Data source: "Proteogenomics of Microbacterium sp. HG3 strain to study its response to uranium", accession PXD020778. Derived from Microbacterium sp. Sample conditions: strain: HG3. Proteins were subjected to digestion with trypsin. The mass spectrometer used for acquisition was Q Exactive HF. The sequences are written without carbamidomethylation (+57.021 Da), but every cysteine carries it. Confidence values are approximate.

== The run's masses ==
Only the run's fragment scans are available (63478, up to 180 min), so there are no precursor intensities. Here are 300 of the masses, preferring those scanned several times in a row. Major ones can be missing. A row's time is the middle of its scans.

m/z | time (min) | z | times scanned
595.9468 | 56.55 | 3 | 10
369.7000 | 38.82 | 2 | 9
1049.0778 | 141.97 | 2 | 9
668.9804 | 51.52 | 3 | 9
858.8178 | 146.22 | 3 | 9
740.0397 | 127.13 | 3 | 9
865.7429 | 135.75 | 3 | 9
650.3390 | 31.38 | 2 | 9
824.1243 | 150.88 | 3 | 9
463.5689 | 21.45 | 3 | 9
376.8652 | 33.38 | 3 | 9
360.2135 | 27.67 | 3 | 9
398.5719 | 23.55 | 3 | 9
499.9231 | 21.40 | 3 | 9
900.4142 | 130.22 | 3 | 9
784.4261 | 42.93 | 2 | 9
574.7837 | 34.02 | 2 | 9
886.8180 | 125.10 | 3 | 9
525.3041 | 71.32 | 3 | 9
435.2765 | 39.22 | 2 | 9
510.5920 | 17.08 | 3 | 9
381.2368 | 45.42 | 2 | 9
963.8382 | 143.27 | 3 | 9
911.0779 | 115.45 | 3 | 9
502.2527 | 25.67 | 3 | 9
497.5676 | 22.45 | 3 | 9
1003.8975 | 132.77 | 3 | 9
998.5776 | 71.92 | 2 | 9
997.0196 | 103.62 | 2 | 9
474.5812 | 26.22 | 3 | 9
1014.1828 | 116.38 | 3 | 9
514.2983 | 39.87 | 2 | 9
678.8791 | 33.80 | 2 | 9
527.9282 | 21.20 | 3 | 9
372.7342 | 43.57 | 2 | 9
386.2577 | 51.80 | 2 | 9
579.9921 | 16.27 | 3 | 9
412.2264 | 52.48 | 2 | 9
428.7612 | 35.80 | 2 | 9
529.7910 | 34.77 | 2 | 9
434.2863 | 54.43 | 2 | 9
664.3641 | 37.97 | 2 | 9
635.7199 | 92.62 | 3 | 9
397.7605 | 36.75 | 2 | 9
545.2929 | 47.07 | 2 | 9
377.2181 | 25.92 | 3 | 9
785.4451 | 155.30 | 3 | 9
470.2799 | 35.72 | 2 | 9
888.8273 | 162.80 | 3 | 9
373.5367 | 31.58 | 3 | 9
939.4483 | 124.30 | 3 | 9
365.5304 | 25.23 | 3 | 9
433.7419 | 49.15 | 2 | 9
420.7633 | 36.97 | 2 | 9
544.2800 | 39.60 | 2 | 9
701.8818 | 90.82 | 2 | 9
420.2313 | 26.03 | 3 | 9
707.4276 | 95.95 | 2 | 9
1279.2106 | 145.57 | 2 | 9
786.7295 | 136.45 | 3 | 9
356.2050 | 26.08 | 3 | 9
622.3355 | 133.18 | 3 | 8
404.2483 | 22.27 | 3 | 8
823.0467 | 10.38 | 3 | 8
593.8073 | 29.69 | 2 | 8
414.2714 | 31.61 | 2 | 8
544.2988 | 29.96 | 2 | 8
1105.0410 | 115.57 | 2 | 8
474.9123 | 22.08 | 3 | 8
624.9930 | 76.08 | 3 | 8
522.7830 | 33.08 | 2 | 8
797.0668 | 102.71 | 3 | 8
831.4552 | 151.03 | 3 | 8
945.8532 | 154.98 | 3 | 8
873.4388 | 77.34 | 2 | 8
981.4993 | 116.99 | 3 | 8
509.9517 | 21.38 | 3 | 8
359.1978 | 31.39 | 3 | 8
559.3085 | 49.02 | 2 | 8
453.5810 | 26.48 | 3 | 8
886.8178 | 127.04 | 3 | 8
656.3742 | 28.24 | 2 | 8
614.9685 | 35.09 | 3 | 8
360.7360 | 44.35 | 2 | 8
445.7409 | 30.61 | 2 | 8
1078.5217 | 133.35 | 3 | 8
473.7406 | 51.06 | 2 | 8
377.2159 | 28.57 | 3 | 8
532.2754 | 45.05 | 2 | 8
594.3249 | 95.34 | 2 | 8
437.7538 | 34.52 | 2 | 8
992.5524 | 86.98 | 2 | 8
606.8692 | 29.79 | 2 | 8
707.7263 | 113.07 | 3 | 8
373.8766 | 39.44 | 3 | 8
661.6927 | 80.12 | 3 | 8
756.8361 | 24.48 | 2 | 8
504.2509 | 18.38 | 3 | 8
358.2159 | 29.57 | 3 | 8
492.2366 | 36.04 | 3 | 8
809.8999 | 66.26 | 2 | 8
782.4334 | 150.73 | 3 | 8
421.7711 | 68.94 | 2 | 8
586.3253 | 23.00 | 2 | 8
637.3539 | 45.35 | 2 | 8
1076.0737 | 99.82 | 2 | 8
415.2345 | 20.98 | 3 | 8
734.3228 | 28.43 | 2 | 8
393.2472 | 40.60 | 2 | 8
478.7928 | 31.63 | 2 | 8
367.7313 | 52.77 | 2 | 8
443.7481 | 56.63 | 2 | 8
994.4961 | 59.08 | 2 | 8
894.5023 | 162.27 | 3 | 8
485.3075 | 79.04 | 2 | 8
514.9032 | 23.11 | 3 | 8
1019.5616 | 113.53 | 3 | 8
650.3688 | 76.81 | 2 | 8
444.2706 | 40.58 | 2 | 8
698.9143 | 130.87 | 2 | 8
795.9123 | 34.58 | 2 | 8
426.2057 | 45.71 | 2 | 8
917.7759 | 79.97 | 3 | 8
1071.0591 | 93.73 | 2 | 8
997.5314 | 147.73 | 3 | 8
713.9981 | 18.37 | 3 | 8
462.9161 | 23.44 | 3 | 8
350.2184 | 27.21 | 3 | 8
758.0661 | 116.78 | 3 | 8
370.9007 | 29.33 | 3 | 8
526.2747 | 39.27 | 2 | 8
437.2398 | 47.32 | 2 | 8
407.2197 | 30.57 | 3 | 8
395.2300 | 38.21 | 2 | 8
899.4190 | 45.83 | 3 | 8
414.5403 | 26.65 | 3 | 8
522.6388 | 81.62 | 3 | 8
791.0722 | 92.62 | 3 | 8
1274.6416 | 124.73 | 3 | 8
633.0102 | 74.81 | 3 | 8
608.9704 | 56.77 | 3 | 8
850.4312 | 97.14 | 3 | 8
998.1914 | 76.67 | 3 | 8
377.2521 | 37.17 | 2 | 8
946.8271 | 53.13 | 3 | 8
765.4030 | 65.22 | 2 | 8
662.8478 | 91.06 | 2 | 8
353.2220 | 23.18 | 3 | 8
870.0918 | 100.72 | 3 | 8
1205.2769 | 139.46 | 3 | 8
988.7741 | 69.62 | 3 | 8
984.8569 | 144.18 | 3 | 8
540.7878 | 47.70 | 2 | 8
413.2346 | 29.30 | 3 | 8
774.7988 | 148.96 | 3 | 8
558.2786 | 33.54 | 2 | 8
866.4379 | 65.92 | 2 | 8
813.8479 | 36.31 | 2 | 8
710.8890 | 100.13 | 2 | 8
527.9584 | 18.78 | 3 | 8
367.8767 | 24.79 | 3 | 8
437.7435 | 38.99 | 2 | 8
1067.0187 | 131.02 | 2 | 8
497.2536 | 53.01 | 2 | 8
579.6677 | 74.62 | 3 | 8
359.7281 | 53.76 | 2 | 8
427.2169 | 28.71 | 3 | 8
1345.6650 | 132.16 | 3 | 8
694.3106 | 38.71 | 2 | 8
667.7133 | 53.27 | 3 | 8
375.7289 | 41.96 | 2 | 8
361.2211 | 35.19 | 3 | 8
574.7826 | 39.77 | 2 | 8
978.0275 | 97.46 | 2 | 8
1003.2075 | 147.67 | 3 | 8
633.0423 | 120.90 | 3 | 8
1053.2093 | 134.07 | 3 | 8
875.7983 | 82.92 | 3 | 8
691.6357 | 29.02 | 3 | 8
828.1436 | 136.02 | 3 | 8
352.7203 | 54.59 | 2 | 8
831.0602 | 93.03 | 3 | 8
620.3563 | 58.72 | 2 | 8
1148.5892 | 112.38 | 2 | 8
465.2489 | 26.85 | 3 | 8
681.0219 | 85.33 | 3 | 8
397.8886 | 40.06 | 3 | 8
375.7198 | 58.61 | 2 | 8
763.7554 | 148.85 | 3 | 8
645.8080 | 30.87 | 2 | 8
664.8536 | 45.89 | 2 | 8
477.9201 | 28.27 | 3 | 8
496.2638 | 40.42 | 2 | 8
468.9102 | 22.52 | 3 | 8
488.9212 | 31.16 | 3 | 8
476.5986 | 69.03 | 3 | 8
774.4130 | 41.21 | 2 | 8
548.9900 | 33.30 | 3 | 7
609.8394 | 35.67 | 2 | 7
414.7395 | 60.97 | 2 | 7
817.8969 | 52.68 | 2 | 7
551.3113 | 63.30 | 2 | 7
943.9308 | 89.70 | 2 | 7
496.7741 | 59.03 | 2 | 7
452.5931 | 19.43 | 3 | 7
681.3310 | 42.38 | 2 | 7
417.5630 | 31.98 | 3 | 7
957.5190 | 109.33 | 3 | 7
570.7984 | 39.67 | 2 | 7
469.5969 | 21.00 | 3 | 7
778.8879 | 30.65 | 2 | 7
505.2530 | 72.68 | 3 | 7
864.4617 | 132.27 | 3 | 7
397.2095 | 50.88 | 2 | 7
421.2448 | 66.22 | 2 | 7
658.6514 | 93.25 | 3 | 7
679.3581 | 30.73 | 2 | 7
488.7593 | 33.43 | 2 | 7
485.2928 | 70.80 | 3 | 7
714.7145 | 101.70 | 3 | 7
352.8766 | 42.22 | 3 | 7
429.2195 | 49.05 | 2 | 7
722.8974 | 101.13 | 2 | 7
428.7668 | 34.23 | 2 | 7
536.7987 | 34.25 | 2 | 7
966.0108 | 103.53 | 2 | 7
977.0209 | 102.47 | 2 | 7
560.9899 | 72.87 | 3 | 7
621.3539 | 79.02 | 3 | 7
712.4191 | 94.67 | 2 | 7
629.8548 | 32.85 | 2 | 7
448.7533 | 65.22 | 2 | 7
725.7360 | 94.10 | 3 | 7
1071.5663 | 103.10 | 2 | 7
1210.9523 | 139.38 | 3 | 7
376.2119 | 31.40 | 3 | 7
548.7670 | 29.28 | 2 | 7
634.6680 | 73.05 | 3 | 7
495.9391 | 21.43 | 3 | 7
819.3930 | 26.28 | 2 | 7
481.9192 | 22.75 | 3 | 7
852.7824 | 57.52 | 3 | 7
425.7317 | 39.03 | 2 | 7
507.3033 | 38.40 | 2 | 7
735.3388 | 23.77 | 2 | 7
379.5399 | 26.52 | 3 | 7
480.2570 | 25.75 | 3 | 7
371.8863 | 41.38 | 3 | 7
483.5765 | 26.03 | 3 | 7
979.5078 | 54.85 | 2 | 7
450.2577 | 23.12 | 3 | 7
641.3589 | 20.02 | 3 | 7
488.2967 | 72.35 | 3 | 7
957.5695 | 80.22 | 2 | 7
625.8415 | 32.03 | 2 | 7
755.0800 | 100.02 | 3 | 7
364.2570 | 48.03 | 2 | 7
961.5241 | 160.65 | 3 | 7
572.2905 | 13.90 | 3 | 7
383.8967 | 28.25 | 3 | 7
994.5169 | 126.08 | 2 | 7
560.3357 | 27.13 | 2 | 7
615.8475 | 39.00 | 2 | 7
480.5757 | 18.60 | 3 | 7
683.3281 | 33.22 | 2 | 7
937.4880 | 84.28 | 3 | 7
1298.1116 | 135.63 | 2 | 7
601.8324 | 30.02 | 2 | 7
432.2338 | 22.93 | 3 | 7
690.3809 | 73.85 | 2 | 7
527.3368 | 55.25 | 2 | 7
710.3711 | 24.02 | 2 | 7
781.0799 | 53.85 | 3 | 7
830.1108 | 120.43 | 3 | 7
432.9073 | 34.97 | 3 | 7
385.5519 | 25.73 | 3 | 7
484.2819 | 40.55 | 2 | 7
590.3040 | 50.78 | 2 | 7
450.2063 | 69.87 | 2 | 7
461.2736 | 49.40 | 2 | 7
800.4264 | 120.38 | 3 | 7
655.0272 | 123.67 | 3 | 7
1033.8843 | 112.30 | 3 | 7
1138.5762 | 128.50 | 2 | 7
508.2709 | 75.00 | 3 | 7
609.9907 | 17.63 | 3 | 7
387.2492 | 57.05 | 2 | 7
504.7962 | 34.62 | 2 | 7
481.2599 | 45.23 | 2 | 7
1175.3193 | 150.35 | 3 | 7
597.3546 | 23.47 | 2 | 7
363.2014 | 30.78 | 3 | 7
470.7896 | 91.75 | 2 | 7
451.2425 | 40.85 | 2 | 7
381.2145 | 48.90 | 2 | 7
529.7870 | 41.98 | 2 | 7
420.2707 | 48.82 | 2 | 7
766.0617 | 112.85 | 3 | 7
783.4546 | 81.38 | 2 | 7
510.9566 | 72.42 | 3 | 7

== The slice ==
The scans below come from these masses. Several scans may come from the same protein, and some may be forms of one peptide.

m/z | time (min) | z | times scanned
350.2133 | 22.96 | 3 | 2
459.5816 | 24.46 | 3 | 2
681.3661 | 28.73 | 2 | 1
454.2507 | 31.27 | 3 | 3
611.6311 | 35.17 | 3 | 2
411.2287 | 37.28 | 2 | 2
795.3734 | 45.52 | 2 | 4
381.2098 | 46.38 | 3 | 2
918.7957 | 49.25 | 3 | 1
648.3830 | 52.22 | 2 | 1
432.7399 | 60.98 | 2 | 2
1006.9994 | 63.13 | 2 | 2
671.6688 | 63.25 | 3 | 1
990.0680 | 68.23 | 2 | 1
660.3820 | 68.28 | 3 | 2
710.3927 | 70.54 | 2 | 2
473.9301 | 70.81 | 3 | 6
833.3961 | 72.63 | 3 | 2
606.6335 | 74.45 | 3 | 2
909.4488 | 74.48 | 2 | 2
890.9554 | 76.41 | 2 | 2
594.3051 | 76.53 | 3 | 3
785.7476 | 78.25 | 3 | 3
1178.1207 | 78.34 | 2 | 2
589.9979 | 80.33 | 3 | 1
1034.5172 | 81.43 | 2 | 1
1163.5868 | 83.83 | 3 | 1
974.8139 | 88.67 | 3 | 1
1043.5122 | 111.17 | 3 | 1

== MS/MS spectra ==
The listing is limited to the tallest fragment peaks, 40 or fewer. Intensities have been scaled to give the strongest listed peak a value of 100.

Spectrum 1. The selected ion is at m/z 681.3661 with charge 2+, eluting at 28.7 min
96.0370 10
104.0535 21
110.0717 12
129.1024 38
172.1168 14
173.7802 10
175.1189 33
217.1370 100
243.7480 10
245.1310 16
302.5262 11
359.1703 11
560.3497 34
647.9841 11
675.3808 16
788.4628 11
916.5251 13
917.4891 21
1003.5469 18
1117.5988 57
Candidates, best first:
1. MINSGALN[Deamidated]GLSKR | 99%
Ions assigned:
  217.1370 a2
  1117.5988 y11
  560.3497 y5
  175.1189 y1
  104.0535 immonium M
  1003.5469 y10
  245.1310 b2
  675.3808 y6
  916.5251 y9
  359.1703 b3
  788.4628 y7

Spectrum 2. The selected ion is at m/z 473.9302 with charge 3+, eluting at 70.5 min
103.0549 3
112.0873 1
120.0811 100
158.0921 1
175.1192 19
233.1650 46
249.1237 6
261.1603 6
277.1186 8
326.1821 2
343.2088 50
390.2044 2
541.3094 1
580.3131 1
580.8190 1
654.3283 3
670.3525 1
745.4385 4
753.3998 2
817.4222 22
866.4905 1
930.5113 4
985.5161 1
Candidates, best first:
1. FIFELVGRDPAR | 90%
Ions assigned:
  120.0811 immonium F
  343.2088 y3
  233.1650 a2
  175.1192 y1
  277.1186 FE internal
  261.1603 b2
  249.1237 FE-CO internal
  654.3283 y6-NH3
  326.1821 y3-NH3
  753.3998 y7-NH3
  390.2044 IFE internal
  580.8190 y10(2+)+i
  580.3131 y10(2+)
  112.0873 immonium R-NH3
  158.0921 y1-NH3
  866.4905 y8-NH3

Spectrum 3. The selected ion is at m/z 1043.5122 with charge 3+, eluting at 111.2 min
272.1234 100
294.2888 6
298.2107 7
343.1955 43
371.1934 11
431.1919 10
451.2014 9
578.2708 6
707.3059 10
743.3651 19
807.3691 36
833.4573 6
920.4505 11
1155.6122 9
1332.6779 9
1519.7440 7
Candidates, best first:
1. VGDVPAFDFEPKDHLELGELLGAIDM[Oxidation]ER | 60%
Ions assigned:
  272.1234 b3
  343.1955 a4
  807.3691 y7
  743.3651 y7-CH4SO
  920.4505 y8
  371.1934 b4
  431.1919 PAFD internal
  707.3059 PAFDFE internal
  1332.6779 y12
  451.2014 y3

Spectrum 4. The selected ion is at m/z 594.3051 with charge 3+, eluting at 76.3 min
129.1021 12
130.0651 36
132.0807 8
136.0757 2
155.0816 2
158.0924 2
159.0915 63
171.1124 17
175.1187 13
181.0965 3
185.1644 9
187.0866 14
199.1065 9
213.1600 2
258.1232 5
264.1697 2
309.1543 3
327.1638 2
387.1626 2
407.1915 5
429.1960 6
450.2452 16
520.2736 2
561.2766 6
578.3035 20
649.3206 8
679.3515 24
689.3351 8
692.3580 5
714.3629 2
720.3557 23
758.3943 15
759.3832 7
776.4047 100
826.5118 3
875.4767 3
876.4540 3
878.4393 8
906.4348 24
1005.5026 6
Candidates, best first:
1. KYDIEAWVPTQGAFR | 99%
Ions assigned:
  776.4047 y7
  159.0915 immonium W
  679.3515 y6
  906.4348 b7
  720.3557 b6
  578.3035 y5
  171.1124 PT-CO internal
  450.2452 y4
  758.3943 y7-H2O
  175.1187 y1
  199.1065 PT internal
  878.4393 a7
  649.3206 b5
  759.3832 y7-NH3
  1005.5026 b8
  561.2766 y5-NH3
  429.1960 DIEA internal
  407.1915 b3
  692.3580 a6
  258.1232 AW internal
  309.1543 PTQ-H2O internal
  875.4767 y8
  181.0965 PT-H2O internal
  158.0924 y1-NH3
  520.2736 b4
  264.1697 a2
  136.0757 immonium Y
  327.1638 PTQ internal
  387.1626 EAW internal

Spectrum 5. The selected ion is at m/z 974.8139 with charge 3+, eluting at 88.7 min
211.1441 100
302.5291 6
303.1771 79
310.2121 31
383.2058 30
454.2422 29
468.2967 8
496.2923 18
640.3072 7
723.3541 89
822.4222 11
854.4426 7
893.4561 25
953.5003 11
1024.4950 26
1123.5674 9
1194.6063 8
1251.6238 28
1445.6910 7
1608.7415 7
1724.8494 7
Candidates, best first:
1. LPVWAADYVLADYGHGAVMAVPAHDQR | 99%
Ions assigned:
  211.1441 b2
  723.3541 y6
  303.1771 y2
  310.2121 b3
  383.2058 PVW internal
  454.2422 PVWA internal
  1251.6238 y12
  1024.4950 y9
  893.4561 y8
  496.2923 b4
  822.4222 y7
  1123.5674 y10
  468.2967 a4
  1194.6063 y11
  1445.6910 y14
  640.3072 PVWAAD internal

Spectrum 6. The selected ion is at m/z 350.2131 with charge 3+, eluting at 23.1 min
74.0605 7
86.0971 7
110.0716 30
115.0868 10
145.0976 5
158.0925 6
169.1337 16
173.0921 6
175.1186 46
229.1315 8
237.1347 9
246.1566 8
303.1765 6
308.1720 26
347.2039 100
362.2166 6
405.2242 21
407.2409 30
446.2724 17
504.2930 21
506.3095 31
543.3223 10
Candidates, best first:
1. GIHVVPVTAR | 99%
Ions assigned:
  347.2039 y3
  175.1186 y1
  506.3095 b5
  407.2409 b4
  110.0716 immonium H
  308.1720 b3
  446.2724 y4
  543.3223 y5
  237.1347 HV internal
  246.1566 y2
  229.1315 y2-NH3
  86.0971 immonium L/I
  74.0605 immonium T
  173.0921 TA internal
  158.0925 y1-NH3
  145.0976 TA-CO internal

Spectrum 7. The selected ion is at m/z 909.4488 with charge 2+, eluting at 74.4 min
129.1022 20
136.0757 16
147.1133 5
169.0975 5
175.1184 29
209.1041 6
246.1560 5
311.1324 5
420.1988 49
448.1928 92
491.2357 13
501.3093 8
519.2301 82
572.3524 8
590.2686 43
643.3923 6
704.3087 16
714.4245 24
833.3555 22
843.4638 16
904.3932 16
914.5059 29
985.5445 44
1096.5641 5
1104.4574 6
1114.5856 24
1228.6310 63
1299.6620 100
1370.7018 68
Candidates, best first:
1. [Gln->pyro-Glu]-QAQHAANEAAEAAAAALAR | 99%
Ions assigned:
  1299.6620 y14
  448.1928 b4
  519.2301 b5
  1370.7018 y15
  1228.6310 y13
  420.1988 a4
  985.5445 y11
  590.2686 b6
  914.5059 y10
  175.1184 y1
  1114.5856 y12
  714.4245 y8
  833.3555 b8
  704.3087 b7
  904.3932 b9
  843.4638 y9
  491.2357 a5
  501.3093 y5
  572.3524 y6
  1104.4574 b11
  643.3923 y7
  209.1041 HA internal
  311.1324 b3
  1096.5641 y12-H2O
  246.1560 y2

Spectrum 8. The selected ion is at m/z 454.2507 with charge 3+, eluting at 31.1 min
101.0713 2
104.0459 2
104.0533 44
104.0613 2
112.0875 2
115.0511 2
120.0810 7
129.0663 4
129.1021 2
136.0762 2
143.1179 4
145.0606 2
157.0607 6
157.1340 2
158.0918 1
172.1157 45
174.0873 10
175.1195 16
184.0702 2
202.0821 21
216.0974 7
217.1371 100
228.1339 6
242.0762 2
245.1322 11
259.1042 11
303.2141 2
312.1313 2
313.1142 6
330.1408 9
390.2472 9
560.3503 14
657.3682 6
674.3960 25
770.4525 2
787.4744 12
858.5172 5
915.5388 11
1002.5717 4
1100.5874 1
Compared with scan 1, the neutral mass is about 0.99 Da lighter. Recurring here: scan 1's b2, y1 and y5. Shifted by that mass: that scan's y6 to 674.3960, y7 to 787.4744, y9 to 915.5388, y10 to 1002.5717.
Candidates, best first:
1. MINSGALNGLSKR | 99%
Ions assigned:
  217.1371 a2
  104.0533 immonium M
  674.3960 y6
  202.0821 NS internal
  175.1195 y1
  560.3503 y5
  787.4744 y7
  259.1042 NSG internal
  245.1322 b2
  915.5388 y9
  174.0873 NS-CO internal
  390.2472 y3
  330.1408 NSGA internal
  216.0974 SGA internal
  657.3682 y6-NH3
  228.1339 IN internal
  858.5172 y8
  1002.5717 y10
  129.0663 GA internal
  770.4525 y7-NH3
  303.2141 y2
  112.0875 immonium R-NH3
  145.0606 SG internal
  101.0713 GA-CO internal
  184.0702 NS-H2O internal
  158.0918 y1-NH3

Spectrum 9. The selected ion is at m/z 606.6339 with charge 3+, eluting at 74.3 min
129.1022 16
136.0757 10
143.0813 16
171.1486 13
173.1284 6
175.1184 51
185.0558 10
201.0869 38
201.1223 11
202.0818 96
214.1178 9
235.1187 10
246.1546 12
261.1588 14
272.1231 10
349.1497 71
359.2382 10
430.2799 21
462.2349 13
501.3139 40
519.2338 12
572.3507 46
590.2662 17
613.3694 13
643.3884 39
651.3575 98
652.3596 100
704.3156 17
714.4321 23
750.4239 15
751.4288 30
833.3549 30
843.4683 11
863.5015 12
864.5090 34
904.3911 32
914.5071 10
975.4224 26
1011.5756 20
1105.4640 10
The same neutral mass as scan 7, at another charge and at about the same time. Recurring here: scan 7's y1, y2, y5, y6, y7, y8, y9 and y10.
Candidates, best first:
1. [Gln->pyro-Glu]-QAQHAANEAAEAAAAALAR | 99%
Ions assigned:
  175.1184 y1
  572.3507 y6
  501.3139 y5
  643.3884 y7
  904.3911 b9
  833.3549 b8
  975.4224 b10
  714.4321 y8
  430.2799 y4
  704.3156 b7
  590.2662 b6
  519.2338 b5
  246.1546 y2
  843.4683 y9
  272.1231 EAA internal
  359.2382 y3
  914.5071 y10
  214.1178 AAA internal

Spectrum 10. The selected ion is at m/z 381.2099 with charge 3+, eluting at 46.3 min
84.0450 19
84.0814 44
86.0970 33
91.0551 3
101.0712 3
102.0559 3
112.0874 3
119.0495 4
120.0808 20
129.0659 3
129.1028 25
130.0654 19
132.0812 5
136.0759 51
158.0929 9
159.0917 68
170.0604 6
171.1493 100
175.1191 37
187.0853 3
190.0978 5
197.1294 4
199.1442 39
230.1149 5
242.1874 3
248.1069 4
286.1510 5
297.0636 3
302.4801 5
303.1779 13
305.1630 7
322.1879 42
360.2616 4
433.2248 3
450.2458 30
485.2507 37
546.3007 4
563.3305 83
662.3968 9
Candidates, best first:
1. KLTQWYFR | 98%
Ions assigned:
  159.0917 immonium W
  136.0759 immonium Y
  84.0814 immonium K-NH3
  322.1879 y2
  485.2507 y3
  175.1191 y1
  86.0970 immonium L/I
  120.0808 immonium F
  84.0450 immonium Q-NH3
  158.0929 y1-NH3
  305.1630 y2-NH3
  230.1149 TQ internal
  242.1874 b2
  101.0712 immonium Q
  112.0874 immonium R-NH3
Apparently also in the isolation window: VVLFGAR, charge 2, m/z 381.24; its peaks: b2 199.1442, y3 303.1779, y4 450.2458, y5 563.3305, y6 662.3968

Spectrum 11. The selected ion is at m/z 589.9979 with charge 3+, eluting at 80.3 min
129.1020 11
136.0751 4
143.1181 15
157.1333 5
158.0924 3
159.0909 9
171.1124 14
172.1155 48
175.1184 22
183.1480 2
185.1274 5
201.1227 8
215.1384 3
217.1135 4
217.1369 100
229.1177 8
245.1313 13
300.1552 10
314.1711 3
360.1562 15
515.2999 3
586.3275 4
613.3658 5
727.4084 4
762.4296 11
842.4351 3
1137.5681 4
Candidates, best first:
1. MIDLALLRDNPEIVR | 90%
Ions assigned:
  217.1369 a2
  175.1184 y1
  360.1562 b3
  245.1313 b2
  762.4296 y13(2+)
  300.1552 DLA internal
  229.1177 ID internal
  201.1227 ID-CO internal
  157.1333 LA-CO internal
  185.1274 LA internal
  613.3658 y5
  727.4084 y6
  842.4351 y7
  158.0924 y1-NH3

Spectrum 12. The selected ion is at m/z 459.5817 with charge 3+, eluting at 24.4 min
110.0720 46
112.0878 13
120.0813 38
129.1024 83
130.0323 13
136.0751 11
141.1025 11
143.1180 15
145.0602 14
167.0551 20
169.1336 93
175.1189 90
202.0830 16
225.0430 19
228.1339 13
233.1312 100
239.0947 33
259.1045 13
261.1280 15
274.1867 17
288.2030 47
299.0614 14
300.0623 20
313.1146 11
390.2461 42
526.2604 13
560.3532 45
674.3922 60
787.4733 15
Relative to scan 8, the neutral mass is about 15.99 Da heavier. Shared peaks include scan 8's y1, y3, y5, y6 and y7. Moved by the same mass: that scan's b2 to 261.1280.
Candidates, best first:
1. M[Oxidation]INSGALNGLSKR | 95%
Ions assigned:
  233.1312 a2
  175.1189 y1
  674.3922 y6
  560.3532 y5
  390.2461 y3
  787.4733 y7
  261.1280 b2
  112.0878 immonium R-NH3
  526.2604 b6-CH4SO
  259.1045 NSG internal

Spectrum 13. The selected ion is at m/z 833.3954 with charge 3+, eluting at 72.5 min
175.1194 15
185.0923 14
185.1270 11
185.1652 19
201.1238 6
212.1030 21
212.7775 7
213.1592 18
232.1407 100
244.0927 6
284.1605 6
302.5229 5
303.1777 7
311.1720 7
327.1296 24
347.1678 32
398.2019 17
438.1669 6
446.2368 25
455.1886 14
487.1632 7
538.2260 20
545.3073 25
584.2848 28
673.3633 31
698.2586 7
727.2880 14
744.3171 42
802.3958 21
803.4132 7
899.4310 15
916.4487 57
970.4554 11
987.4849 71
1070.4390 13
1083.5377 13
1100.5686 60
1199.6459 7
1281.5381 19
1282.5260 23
Candidates, best first:
1. SPVNWCPNDQTVLANEQVVDGR | 99%
Ions assigned:
  232.1407 y2
  987.4849 y9
  1100.5686 y10
  916.4487 y8
  744.3171 b6
  347.1678 y3
  673.3633 y6
  584.2848 b5
  545.3073 y5
  446.2368 y4
  327.1296 PND internal
  1282.5260 b11-NH3
  212.1030 PN internal
  1281.5381 b11-H2O
  185.1652 VL-CO internal
  213.1592 VL internal
  398.2019 b4
  899.4310 y8-NH3
  175.1194 y1
  185.0923 b2
  455.1886 PNDQ internal
  727.2880 b6-NH3
  1083.5377 y10-NH3
  1070.4390 b9
  970.4554 y9-NH3
  185.1270 LA internal
  1199.6459 y11
  487.1632 CPND internal
  311.1720 PVN internal
  284.1605 b3
  201.1238 TV internal
  244.0927 DQ internal

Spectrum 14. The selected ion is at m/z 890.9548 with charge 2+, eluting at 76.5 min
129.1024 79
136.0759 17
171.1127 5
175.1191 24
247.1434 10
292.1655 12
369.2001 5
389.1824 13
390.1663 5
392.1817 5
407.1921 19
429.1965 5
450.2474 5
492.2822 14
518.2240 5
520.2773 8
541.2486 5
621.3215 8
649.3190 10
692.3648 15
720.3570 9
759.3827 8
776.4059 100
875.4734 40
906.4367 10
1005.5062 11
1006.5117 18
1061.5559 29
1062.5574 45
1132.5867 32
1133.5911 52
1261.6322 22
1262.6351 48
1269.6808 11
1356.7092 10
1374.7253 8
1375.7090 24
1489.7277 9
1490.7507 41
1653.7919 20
Same neutral mass as scan 4, at another charge and at about the same time. The peaks in common include scan 4's b5, b6, b7, b8, y1, y4, y7 and y8.
Candidates, best first:
1. KYDIEAWVPTQGAFR | 99%
Ions assigned:
  776.4059 y7
  875.4734 y8
  1132.5867 y10
  1061.5559 y9
  175.1191 y1
  1261.6322 y11
  407.1921 b3
  136.0759 immonium Y
  692.3648 a6
  492.2822 a4
  389.1824 b3-H2O
  292.1655 b2
  1005.5062 b8
  1356.7092 y12-H2O
  649.3190 b5
  906.4367 b7
  720.3570 b6
  520.2773 b4
  1374.7253 y12
  621.3215 a5
  759.3827 y7-NH3
  390.1663 b3-NH3
  392.1817 YDI internal
  429.1965 DIEA internal
  450.2474 y4

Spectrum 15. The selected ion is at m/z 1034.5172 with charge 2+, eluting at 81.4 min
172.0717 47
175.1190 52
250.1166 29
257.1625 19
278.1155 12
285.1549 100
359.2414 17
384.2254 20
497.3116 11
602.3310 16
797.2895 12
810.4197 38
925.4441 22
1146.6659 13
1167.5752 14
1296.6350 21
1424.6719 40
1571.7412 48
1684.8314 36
Candidates, best first:
1. GNLVLFQEELDAHGADALR | 90%
Ions assigned:
  285.1549 b3
  175.1190 y1
  1571.7412 y14
  172.0717 b2
  1424.6719 y13
  810.4197 y8
  1684.8314 y15
  925.4441 y9
  1296.6350 y12
  384.2254 b4
  257.1625 a3
  359.2414 y3
  602.3310 y6
  1167.5752 y11
  497.3116 b5

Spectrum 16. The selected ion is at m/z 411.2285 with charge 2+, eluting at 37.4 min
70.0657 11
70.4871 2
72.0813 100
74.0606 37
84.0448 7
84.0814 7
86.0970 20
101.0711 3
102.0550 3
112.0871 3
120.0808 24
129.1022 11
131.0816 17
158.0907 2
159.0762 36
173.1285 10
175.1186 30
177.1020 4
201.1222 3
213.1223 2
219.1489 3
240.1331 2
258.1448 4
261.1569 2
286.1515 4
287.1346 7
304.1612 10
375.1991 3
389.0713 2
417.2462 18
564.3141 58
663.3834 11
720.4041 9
Candidates, best first:
1. TGVFLER | 99%
Ions assigned:
  72.0813 immonium V
  564.3141 y4
  74.0606 a1
  159.0762 b2
  175.1186 y1
  120.0808 immonium F
  86.0970 immonium L/I
  417.2462 y3
  131.0816 a2
  663.3834 y5
  304.1612 y2
  720.4041 y6
  84.0448 immonium E-H2O
  287.1346 y2-NH3
  258.1448 b3
  286.1515 y2-H2O
  112.0871 immonium R-NH3
  102.0550 immonium E
  240.1331 b3-H2O
  158.0907 y1-NH3

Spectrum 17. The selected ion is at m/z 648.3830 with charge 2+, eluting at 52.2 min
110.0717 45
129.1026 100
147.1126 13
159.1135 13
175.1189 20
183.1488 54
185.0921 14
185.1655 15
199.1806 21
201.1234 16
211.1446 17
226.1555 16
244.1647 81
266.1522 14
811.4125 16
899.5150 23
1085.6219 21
Candidates, best first:
1. LPSVEGLDLKPK | 90%
Ions assigned:
  129.1026 y1-H2O
  244.1647 y2
  183.1488 a2
  899.5150 y8
  1085.6219 y10
  211.1446 b2
  226.1555 y2-H2O
  811.4125 b8
  185.0921 PS internal
  147.1126 y1

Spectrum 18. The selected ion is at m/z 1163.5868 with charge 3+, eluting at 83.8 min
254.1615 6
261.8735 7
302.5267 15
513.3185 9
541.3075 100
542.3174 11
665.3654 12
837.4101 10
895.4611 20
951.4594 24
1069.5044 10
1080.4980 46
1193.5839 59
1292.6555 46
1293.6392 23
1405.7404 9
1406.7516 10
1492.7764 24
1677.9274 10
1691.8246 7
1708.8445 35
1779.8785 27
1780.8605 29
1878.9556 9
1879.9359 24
Candidates, best first:
1. RPSTVPGAEGKDEWVVASESLVLENGDYEVVR picked at isotope +1 | 90%
Ions assigned:
  541.3075 b5
  1193.5839 y10
  1292.6555 y11
  1080.4980 y9
  1708.8445 b16
  1779.8785 b17
  1492.7764 y13
  951.4594 y8
  895.4611 b9
  665.3654 y5
  837.4101 y7
  1406.7516 y12+i
  1405.7404 y12
  1878.9556 y17
  513.3185 a5
  1691.8246 b16-NH3
  254.1615 b2

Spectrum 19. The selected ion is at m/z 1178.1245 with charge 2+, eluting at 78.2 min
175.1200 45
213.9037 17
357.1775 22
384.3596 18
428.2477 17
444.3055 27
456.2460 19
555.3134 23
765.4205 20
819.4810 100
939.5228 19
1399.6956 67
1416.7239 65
Candidates, best first:
1. IENVVIDGVPAGGEADFVELRR | 90%
Ions assigned:
  819.4810 y6
  1399.6956 y13-NH3
  1416.7239 y13
  175.1200 y1
  444.3055 y3
  555.3134 b5
  357.1775 b3
  765.4205 b7-H2O
  939.5228 b9
  456.2460 b4
  428.2477 a4

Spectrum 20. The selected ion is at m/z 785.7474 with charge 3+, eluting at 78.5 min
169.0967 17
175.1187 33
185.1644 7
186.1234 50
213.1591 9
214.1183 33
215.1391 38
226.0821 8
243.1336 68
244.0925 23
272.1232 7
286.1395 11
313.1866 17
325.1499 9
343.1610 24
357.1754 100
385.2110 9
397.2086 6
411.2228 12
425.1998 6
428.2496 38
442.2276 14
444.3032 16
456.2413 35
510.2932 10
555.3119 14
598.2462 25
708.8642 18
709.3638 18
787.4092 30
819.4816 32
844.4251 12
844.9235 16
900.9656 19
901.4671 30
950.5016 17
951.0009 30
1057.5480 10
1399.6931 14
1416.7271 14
Same neutral mass as scan 19, at another charge and at about the same time. Recurring here: scan 19's b3, b4, b5, y1, y3, y6 and y13.
Candidates, best first:
1. IENVVIDGVPAGGEADFVELRR | 90%
Ions assigned:
  357.1754 b3
  243.1336 b2
  186.1234 NV-CO internal
  215.1391 a2
  428.2496 a4
  456.2413 b4
  214.1183 NV internal
  175.1187 y1
  819.4816 y6
  901.4671 y17(2+)+i
  951.0009 y18(2+)+i
  343.1610 ENV internal
  244.0925 EN internal
  900.9656 y17(2+)
  709.3638 y13(2+)+i
  708.8642 y13(2+)
  313.1866 NVV internal
  950.5016 y18(2+)
  169.0967 PA internal
  844.9235 y16(2+)+i
  444.3032 y3
  1399.6931 y13-NH3
  555.3119 b5
  1416.7271 y13
  442.2276 ENVV internal
  844.4251 y16(2+)
  286.1395 IDG internal
  213.1591 VI internal
  325.1499 ENV-H2O internal
  226.0821 EN-H2O internal
  185.1644 VI-CO internal
  272.1232 DGV internal

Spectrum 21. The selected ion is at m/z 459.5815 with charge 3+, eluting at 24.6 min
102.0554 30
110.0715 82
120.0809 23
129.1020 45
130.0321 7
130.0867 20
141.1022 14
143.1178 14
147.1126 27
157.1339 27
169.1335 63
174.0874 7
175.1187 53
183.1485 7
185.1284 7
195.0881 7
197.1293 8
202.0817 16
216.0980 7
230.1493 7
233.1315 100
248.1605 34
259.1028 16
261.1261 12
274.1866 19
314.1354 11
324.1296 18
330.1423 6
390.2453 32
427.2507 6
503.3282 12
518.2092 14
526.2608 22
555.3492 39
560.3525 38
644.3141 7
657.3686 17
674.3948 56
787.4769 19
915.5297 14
Same precursor as scan 12 and at about the same time. The peaks in common include scan 12's b2, y1, y3, y5, y6 and y7.
Candidates, best first:
1. M[Oxidation]INSGALNGLSKR | 98%
Ions assigned:
  233.1315 a2
  674.3948 y6
  175.1187 y1
  560.3525 y5
  390.2453 y3
  526.2608 b6-CH4SO
  787.4769 y7
  657.3686 y6-NH3
  259.1028 NSG internal
  915.5297 y9
  503.3282 y4
  261.1261 b2
  197.1293 b2-CH4SO
  216.0980 SGA internal
  330.1423 NSGA internal

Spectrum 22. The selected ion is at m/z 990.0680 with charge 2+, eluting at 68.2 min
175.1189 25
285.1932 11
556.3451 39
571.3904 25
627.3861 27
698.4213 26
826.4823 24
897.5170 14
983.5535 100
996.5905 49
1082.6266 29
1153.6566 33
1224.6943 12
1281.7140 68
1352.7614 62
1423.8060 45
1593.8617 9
Candidates, best first:
1. KGVTGLAAGAAVPAEDIALVR | 85%
2. KGVTGLAAGAAVPAEDLALVR | 15%
Ions assigned (best match):
  983.5535 y9
  1281.7140 y13
  1352.7614 y14
  996.5905 b12
  1423.8060 y15
  556.3451 b6
  1153.6566 y11
  1082.6266 y10
  627.3861 b7
  698.4213 b8
  175.1189 y1
  571.3904 y5
  826.4823 b10
  897.5170 b11
  1224.6943 y12
  285.1932 b3

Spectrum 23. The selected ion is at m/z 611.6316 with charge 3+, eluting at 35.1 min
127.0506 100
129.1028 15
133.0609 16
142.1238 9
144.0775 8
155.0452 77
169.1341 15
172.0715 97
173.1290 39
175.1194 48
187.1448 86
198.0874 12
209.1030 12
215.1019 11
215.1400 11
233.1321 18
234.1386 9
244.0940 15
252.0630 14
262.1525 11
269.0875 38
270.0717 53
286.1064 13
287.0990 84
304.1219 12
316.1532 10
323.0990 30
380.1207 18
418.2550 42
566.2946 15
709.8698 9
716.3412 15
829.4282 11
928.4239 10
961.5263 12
Candidates, best first:
1. GNDQSTVDVALEADRSR | 90%
Ions assigned:
  172.0715 b2
  287.0990 b3
  155.0452 b2-NH3
  270.0717 b3-NH3
  175.1194 y1
  418.2550 y3
  269.0875 b3-H2O
  566.2946 y10(2+)
  244.0940 DQ internal
  716.3412 y6-NH3
  262.1525 y2
  829.4282 y7-NH3
  215.1019 VD internal
  316.1532 TVD internal
  709.8698 y13(2+)
  144.0775 a2

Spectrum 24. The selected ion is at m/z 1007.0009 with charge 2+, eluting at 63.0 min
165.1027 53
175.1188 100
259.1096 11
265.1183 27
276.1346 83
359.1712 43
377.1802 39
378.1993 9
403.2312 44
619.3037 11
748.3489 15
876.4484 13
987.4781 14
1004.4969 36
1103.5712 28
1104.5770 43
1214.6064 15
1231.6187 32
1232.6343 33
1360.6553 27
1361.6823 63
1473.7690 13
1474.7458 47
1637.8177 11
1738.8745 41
Candidates, best first:
1. FQTYLEQVQKETDIDR | 99%
Ions assigned:
  175.1188 y1
  276.1346 b2
  403.2312 y3
  359.1712 b3-H2O
  377.1802 b3
  1004.4969 y8
  1231.6187 y10
  1103.5712 y9
  1360.6553 y11
  265.1183 TY internal
  748.3489 y6
  1214.6064 y10-NH3
  987.4781 y8-NH3
  1473.7690 y12
  876.4484 y7
  259.1096 b2-NH3
  619.3037 y5
  378.1993 TYL internal

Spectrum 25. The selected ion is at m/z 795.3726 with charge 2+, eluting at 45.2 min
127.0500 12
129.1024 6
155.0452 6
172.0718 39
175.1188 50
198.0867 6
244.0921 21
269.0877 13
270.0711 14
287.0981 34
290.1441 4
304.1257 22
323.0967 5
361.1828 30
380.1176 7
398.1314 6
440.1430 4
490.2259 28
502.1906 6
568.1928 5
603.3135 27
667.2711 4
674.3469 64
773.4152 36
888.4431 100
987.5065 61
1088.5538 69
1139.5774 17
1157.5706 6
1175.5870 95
Relative to scan 23, the neutral mass is about 243.14 Da lighter. Shared peaks include scan 23's b2, b3 and y1.
Candidates, best first:
1. GNDQSTVDVALEADR | 99%
Ions assigned:
  888.4431 y8
  1175.5870 y11
  1088.5538 y10
  674.3469 y6
  987.5065 y9
  175.1188 y1
  172.0718 b2
  773.4152 y7
  287.0981 b3
  361.1828 y3
  490.2259 y4
  603.3135 y5
  244.0921 DQ internal
  270.0711 b3-NH3
  269.0877 b3-H2O
  1157.5706 y11-H2O
  502.1906 b5
  398.1314 b4-NH3
  155.0452 b2-NH3
  290.1441 y2

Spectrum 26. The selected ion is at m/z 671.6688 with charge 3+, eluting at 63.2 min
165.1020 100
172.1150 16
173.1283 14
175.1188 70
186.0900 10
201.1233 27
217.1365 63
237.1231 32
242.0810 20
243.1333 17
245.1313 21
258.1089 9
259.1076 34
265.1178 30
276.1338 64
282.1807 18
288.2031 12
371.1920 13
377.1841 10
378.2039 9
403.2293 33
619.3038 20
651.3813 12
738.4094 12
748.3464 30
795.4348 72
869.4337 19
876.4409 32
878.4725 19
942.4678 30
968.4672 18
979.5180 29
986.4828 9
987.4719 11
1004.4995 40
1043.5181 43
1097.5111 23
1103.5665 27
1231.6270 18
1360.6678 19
The same neutral mass as scan 24, at another charge and at about the same time. The peaks in common include scan 24's y3, y5, y6, y7, y8, y9, y10 and y11.
Candidates, best first:
1. FQTYLEQVQKETDIDR | 99%
Ions assigned:
  175.1188 y1
  276.1338 b2
  1004.4995 y8
  259.1076 b2-NH3
  403.2293 y3
  876.4409 y7
  748.3464 y6
  1103.5665 y9
  619.3038 y5
  1360.6678 y11
  869.4337 y14(2+)
  1231.6270 y10
  371.1920 LEQ internal
  987.4719 y8-NH3
  377.1841 b3
  378.2039 TYL internal
  986.4828 y8-H2O

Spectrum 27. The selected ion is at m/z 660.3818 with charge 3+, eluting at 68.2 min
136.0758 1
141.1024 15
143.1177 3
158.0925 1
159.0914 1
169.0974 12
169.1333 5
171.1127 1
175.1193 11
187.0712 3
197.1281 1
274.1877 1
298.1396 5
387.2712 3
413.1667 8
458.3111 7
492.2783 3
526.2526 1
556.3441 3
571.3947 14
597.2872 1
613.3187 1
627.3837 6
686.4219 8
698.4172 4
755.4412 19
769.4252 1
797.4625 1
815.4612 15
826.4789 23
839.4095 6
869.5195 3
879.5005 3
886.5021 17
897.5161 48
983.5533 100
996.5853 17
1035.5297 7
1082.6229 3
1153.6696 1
Same neutral mass as scan 22, at another charge and at about the same time. The peaks in common include scan 22's b10, b11, b12, y1, y5, y9, y10 and y11.
Candidates, best first:
1. KGVTGLAAGAAVPAEDIALVR | 85%
2. KGVTGLAAGAAVPAEDLALVR | 15%
Ions assigned (best match):
  983.5533 y9
  897.5161 b11
  826.4789 b10
  755.4412 b9
  996.5853 b12
  886.5021 y8
  815.4612 y7
  571.3947 y5
  169.0974 b2-NH3
  175.1193 y1
  413.1667 PAED internal
  686.4219 y6
  458.3111 y4
  627.3837 b7
  298.1396 PAE internal
  169.1333 VP-CO internal
  698.4172 b8
  879.5005 b11-H2O
  387.2712 y3
  869.5195 a11
  556.3441 b6
  143.1177 GL-CO internal
  492.2783 y9(2+)
  1082.6229 y10
  274.1877 y2
  197.1281 VP internal
  597.2872 PAEDIA internal
  526.2526 PAEDI internal
  797.4625 y17(2+)
  171.1127 GL internal
  1153.6696 y11
  158.0925 y1-NH3

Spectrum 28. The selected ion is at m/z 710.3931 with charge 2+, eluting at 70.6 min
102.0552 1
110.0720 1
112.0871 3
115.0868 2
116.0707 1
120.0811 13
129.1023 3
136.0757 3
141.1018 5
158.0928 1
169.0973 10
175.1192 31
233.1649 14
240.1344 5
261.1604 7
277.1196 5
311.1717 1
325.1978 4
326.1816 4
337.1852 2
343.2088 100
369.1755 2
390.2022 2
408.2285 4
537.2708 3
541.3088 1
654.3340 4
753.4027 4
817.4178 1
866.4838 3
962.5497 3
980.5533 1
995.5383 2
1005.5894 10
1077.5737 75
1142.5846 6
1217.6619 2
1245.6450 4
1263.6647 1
Same neutral mass as scan 2, in a different charge state and at about the same time. The peaks in common include that scan's b2, y1 and y3.
Candidates, best first:
1. FIFELVGRDPAR | 99%
Ions assigned:
  343.2088 y3
  1077.5737 b9
  175.1192 y1
  233.1649 a2
  120.0811 immonium F
  169.0973 PA internal
  261.1604 b2
  141.1018 PA-CO internal
  277.1196 FE internal
  753.4027 y7-NH3
  654.3340 y6-NH3
  408.2285 b3
  325.1978 y3-H2O
  326.1816 y3-NH3
  866.4838 y8-NH3
  537.2708 b4
  112.0871 immonium R-NH3
  962.5497 b8
  390.2022 IFE internal
  102.0552 immonium E
  158.0928 y1-NH3

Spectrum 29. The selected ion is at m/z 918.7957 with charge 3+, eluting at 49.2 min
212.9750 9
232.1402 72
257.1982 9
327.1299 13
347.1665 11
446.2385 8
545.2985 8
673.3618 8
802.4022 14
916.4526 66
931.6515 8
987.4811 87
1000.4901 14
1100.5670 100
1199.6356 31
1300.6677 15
Against scan 13, this peptide measures about 256.20 Da heavier. Recurring here: that scan's y3, y4, y5, y6, y8, y9, y10 and y11.
Candidates, best first:
1. KKSPVNWCPNDQTVLANEQVVDGR | 99%
Ions assigned:
  1100.5670 y10
  987.4811 y9
  232.1402 y2
  916.4526 y8
  1199.6356 y11
  1300.6677 y12
  1000.4901 b8
  802.4022 y7
  327.1299 PND internal
  347.1665 y3
  257.1982 b2
  673.3618 y6
  545.2985 y5
  446.2385 y4

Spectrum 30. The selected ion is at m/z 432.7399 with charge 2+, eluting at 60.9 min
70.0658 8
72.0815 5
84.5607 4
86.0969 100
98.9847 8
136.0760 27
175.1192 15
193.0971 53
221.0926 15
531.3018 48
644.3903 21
Candidates, best first:
1. GYIGIWR | 95%
Ions assigned:
  86.0969 immonium L/I
  193.0971 a2
  531.3018 y4
  136.0760 immonium Y
  644.3903 y5
  175.1192 y1
  221.0926 b2

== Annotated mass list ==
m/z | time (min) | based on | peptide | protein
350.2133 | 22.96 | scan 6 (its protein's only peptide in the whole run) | GIHVVPVTAR | Cof-type HAD-IIB family hydrolase (A0ACD4B626) (rests on one peptide)
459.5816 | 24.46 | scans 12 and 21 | M[Oxidation]INSGALNGLSKR | leuS
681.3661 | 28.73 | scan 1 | MINSGALN[Deamidated]GLSKR | leuS
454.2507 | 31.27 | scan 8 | MINSGALNGLSKR | leuS
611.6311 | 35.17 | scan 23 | GNDQSTVDVALEADRSR | serS
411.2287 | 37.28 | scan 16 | TGVFLER | leuS
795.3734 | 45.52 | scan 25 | GNDQSTVDVALEADR | serS
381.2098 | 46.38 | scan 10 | KLTQWYFR | leuS
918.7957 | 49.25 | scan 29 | KKSPVNWCPNDQTVLANEQVVDGR | leuS
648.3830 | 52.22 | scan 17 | LPSVEGLDLKPK | leuS
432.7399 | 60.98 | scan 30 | GYIGIWR | -
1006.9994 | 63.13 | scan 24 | FQTYLEQVQKETDIDR | leuS
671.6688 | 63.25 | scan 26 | FQTYLEQVQKETDIDR | leuS
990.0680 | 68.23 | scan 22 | KGVTGLAAGAAVPAEDIALVR | proC
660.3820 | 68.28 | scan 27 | KGVTGLAAGAAVPAEDIALVR | proC
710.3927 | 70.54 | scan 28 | FIFELVGRDPAR | -
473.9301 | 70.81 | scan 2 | FIFELVGRDPAR | -
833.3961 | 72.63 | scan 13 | SPVNWCPNDQTVLANEQVVDGR | leuS
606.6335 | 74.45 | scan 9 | [Gln->pyro-Glu]-QAQHAANEAAEAAAAALAR | serS
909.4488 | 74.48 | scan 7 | [Gln->pyro-Glu]-QAQHAANEAAEAAAAALAR | serS
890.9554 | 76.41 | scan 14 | KYDIEAWVPTQGAFR | serS
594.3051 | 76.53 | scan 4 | KYDIEAWVPTQGAFR | serS
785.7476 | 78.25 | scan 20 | IENVVIDGVPAGGEADFVELRR | serS
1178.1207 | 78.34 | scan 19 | IENVVIDGVPAGGEADFVELRR | serS
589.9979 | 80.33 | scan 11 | MIDLALLRDNPEIVR | serS
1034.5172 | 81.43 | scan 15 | GNLVLFQEELDAHGADALR | leuS
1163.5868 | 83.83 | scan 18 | RPSTVPGAEGKDEWVVASESLVLENGDYEVVR picked at isotope +1 | -
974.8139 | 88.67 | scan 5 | LPVWAADYVLADYGHGAVMAVPAHDQR | leuS
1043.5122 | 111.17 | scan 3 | VGDVPAFDFEPKDHLELGELLGAIDM[Oxidation]ER (uncertain) | serS, if the peptide is right

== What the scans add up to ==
- Scans 1, 5, 8, 10, 12, 13, 15, 16, 17, 21, 24, 26 and 29: 9 peptides of Leucine--tRNA ligase (leuS, A0A4Y4B777, Microbacterium maritypicum). These scans cover residues 168-191, 203-210, 300-315, 323-329, 340-366, 428-440, 501-512 and 633-651 of its 863 residues.
- Scans 4, 7, 9, 11, 14, 19, 20, 23 and 25: 6 peptides of Serine--tRNA ligase (serS, A0A4Y4B7L3, Microbacterium maritypicum). These scans cover residues 1-15, 22-38, 83-123 and 331-345 of its 438 residues. Scan 3 may belong here too.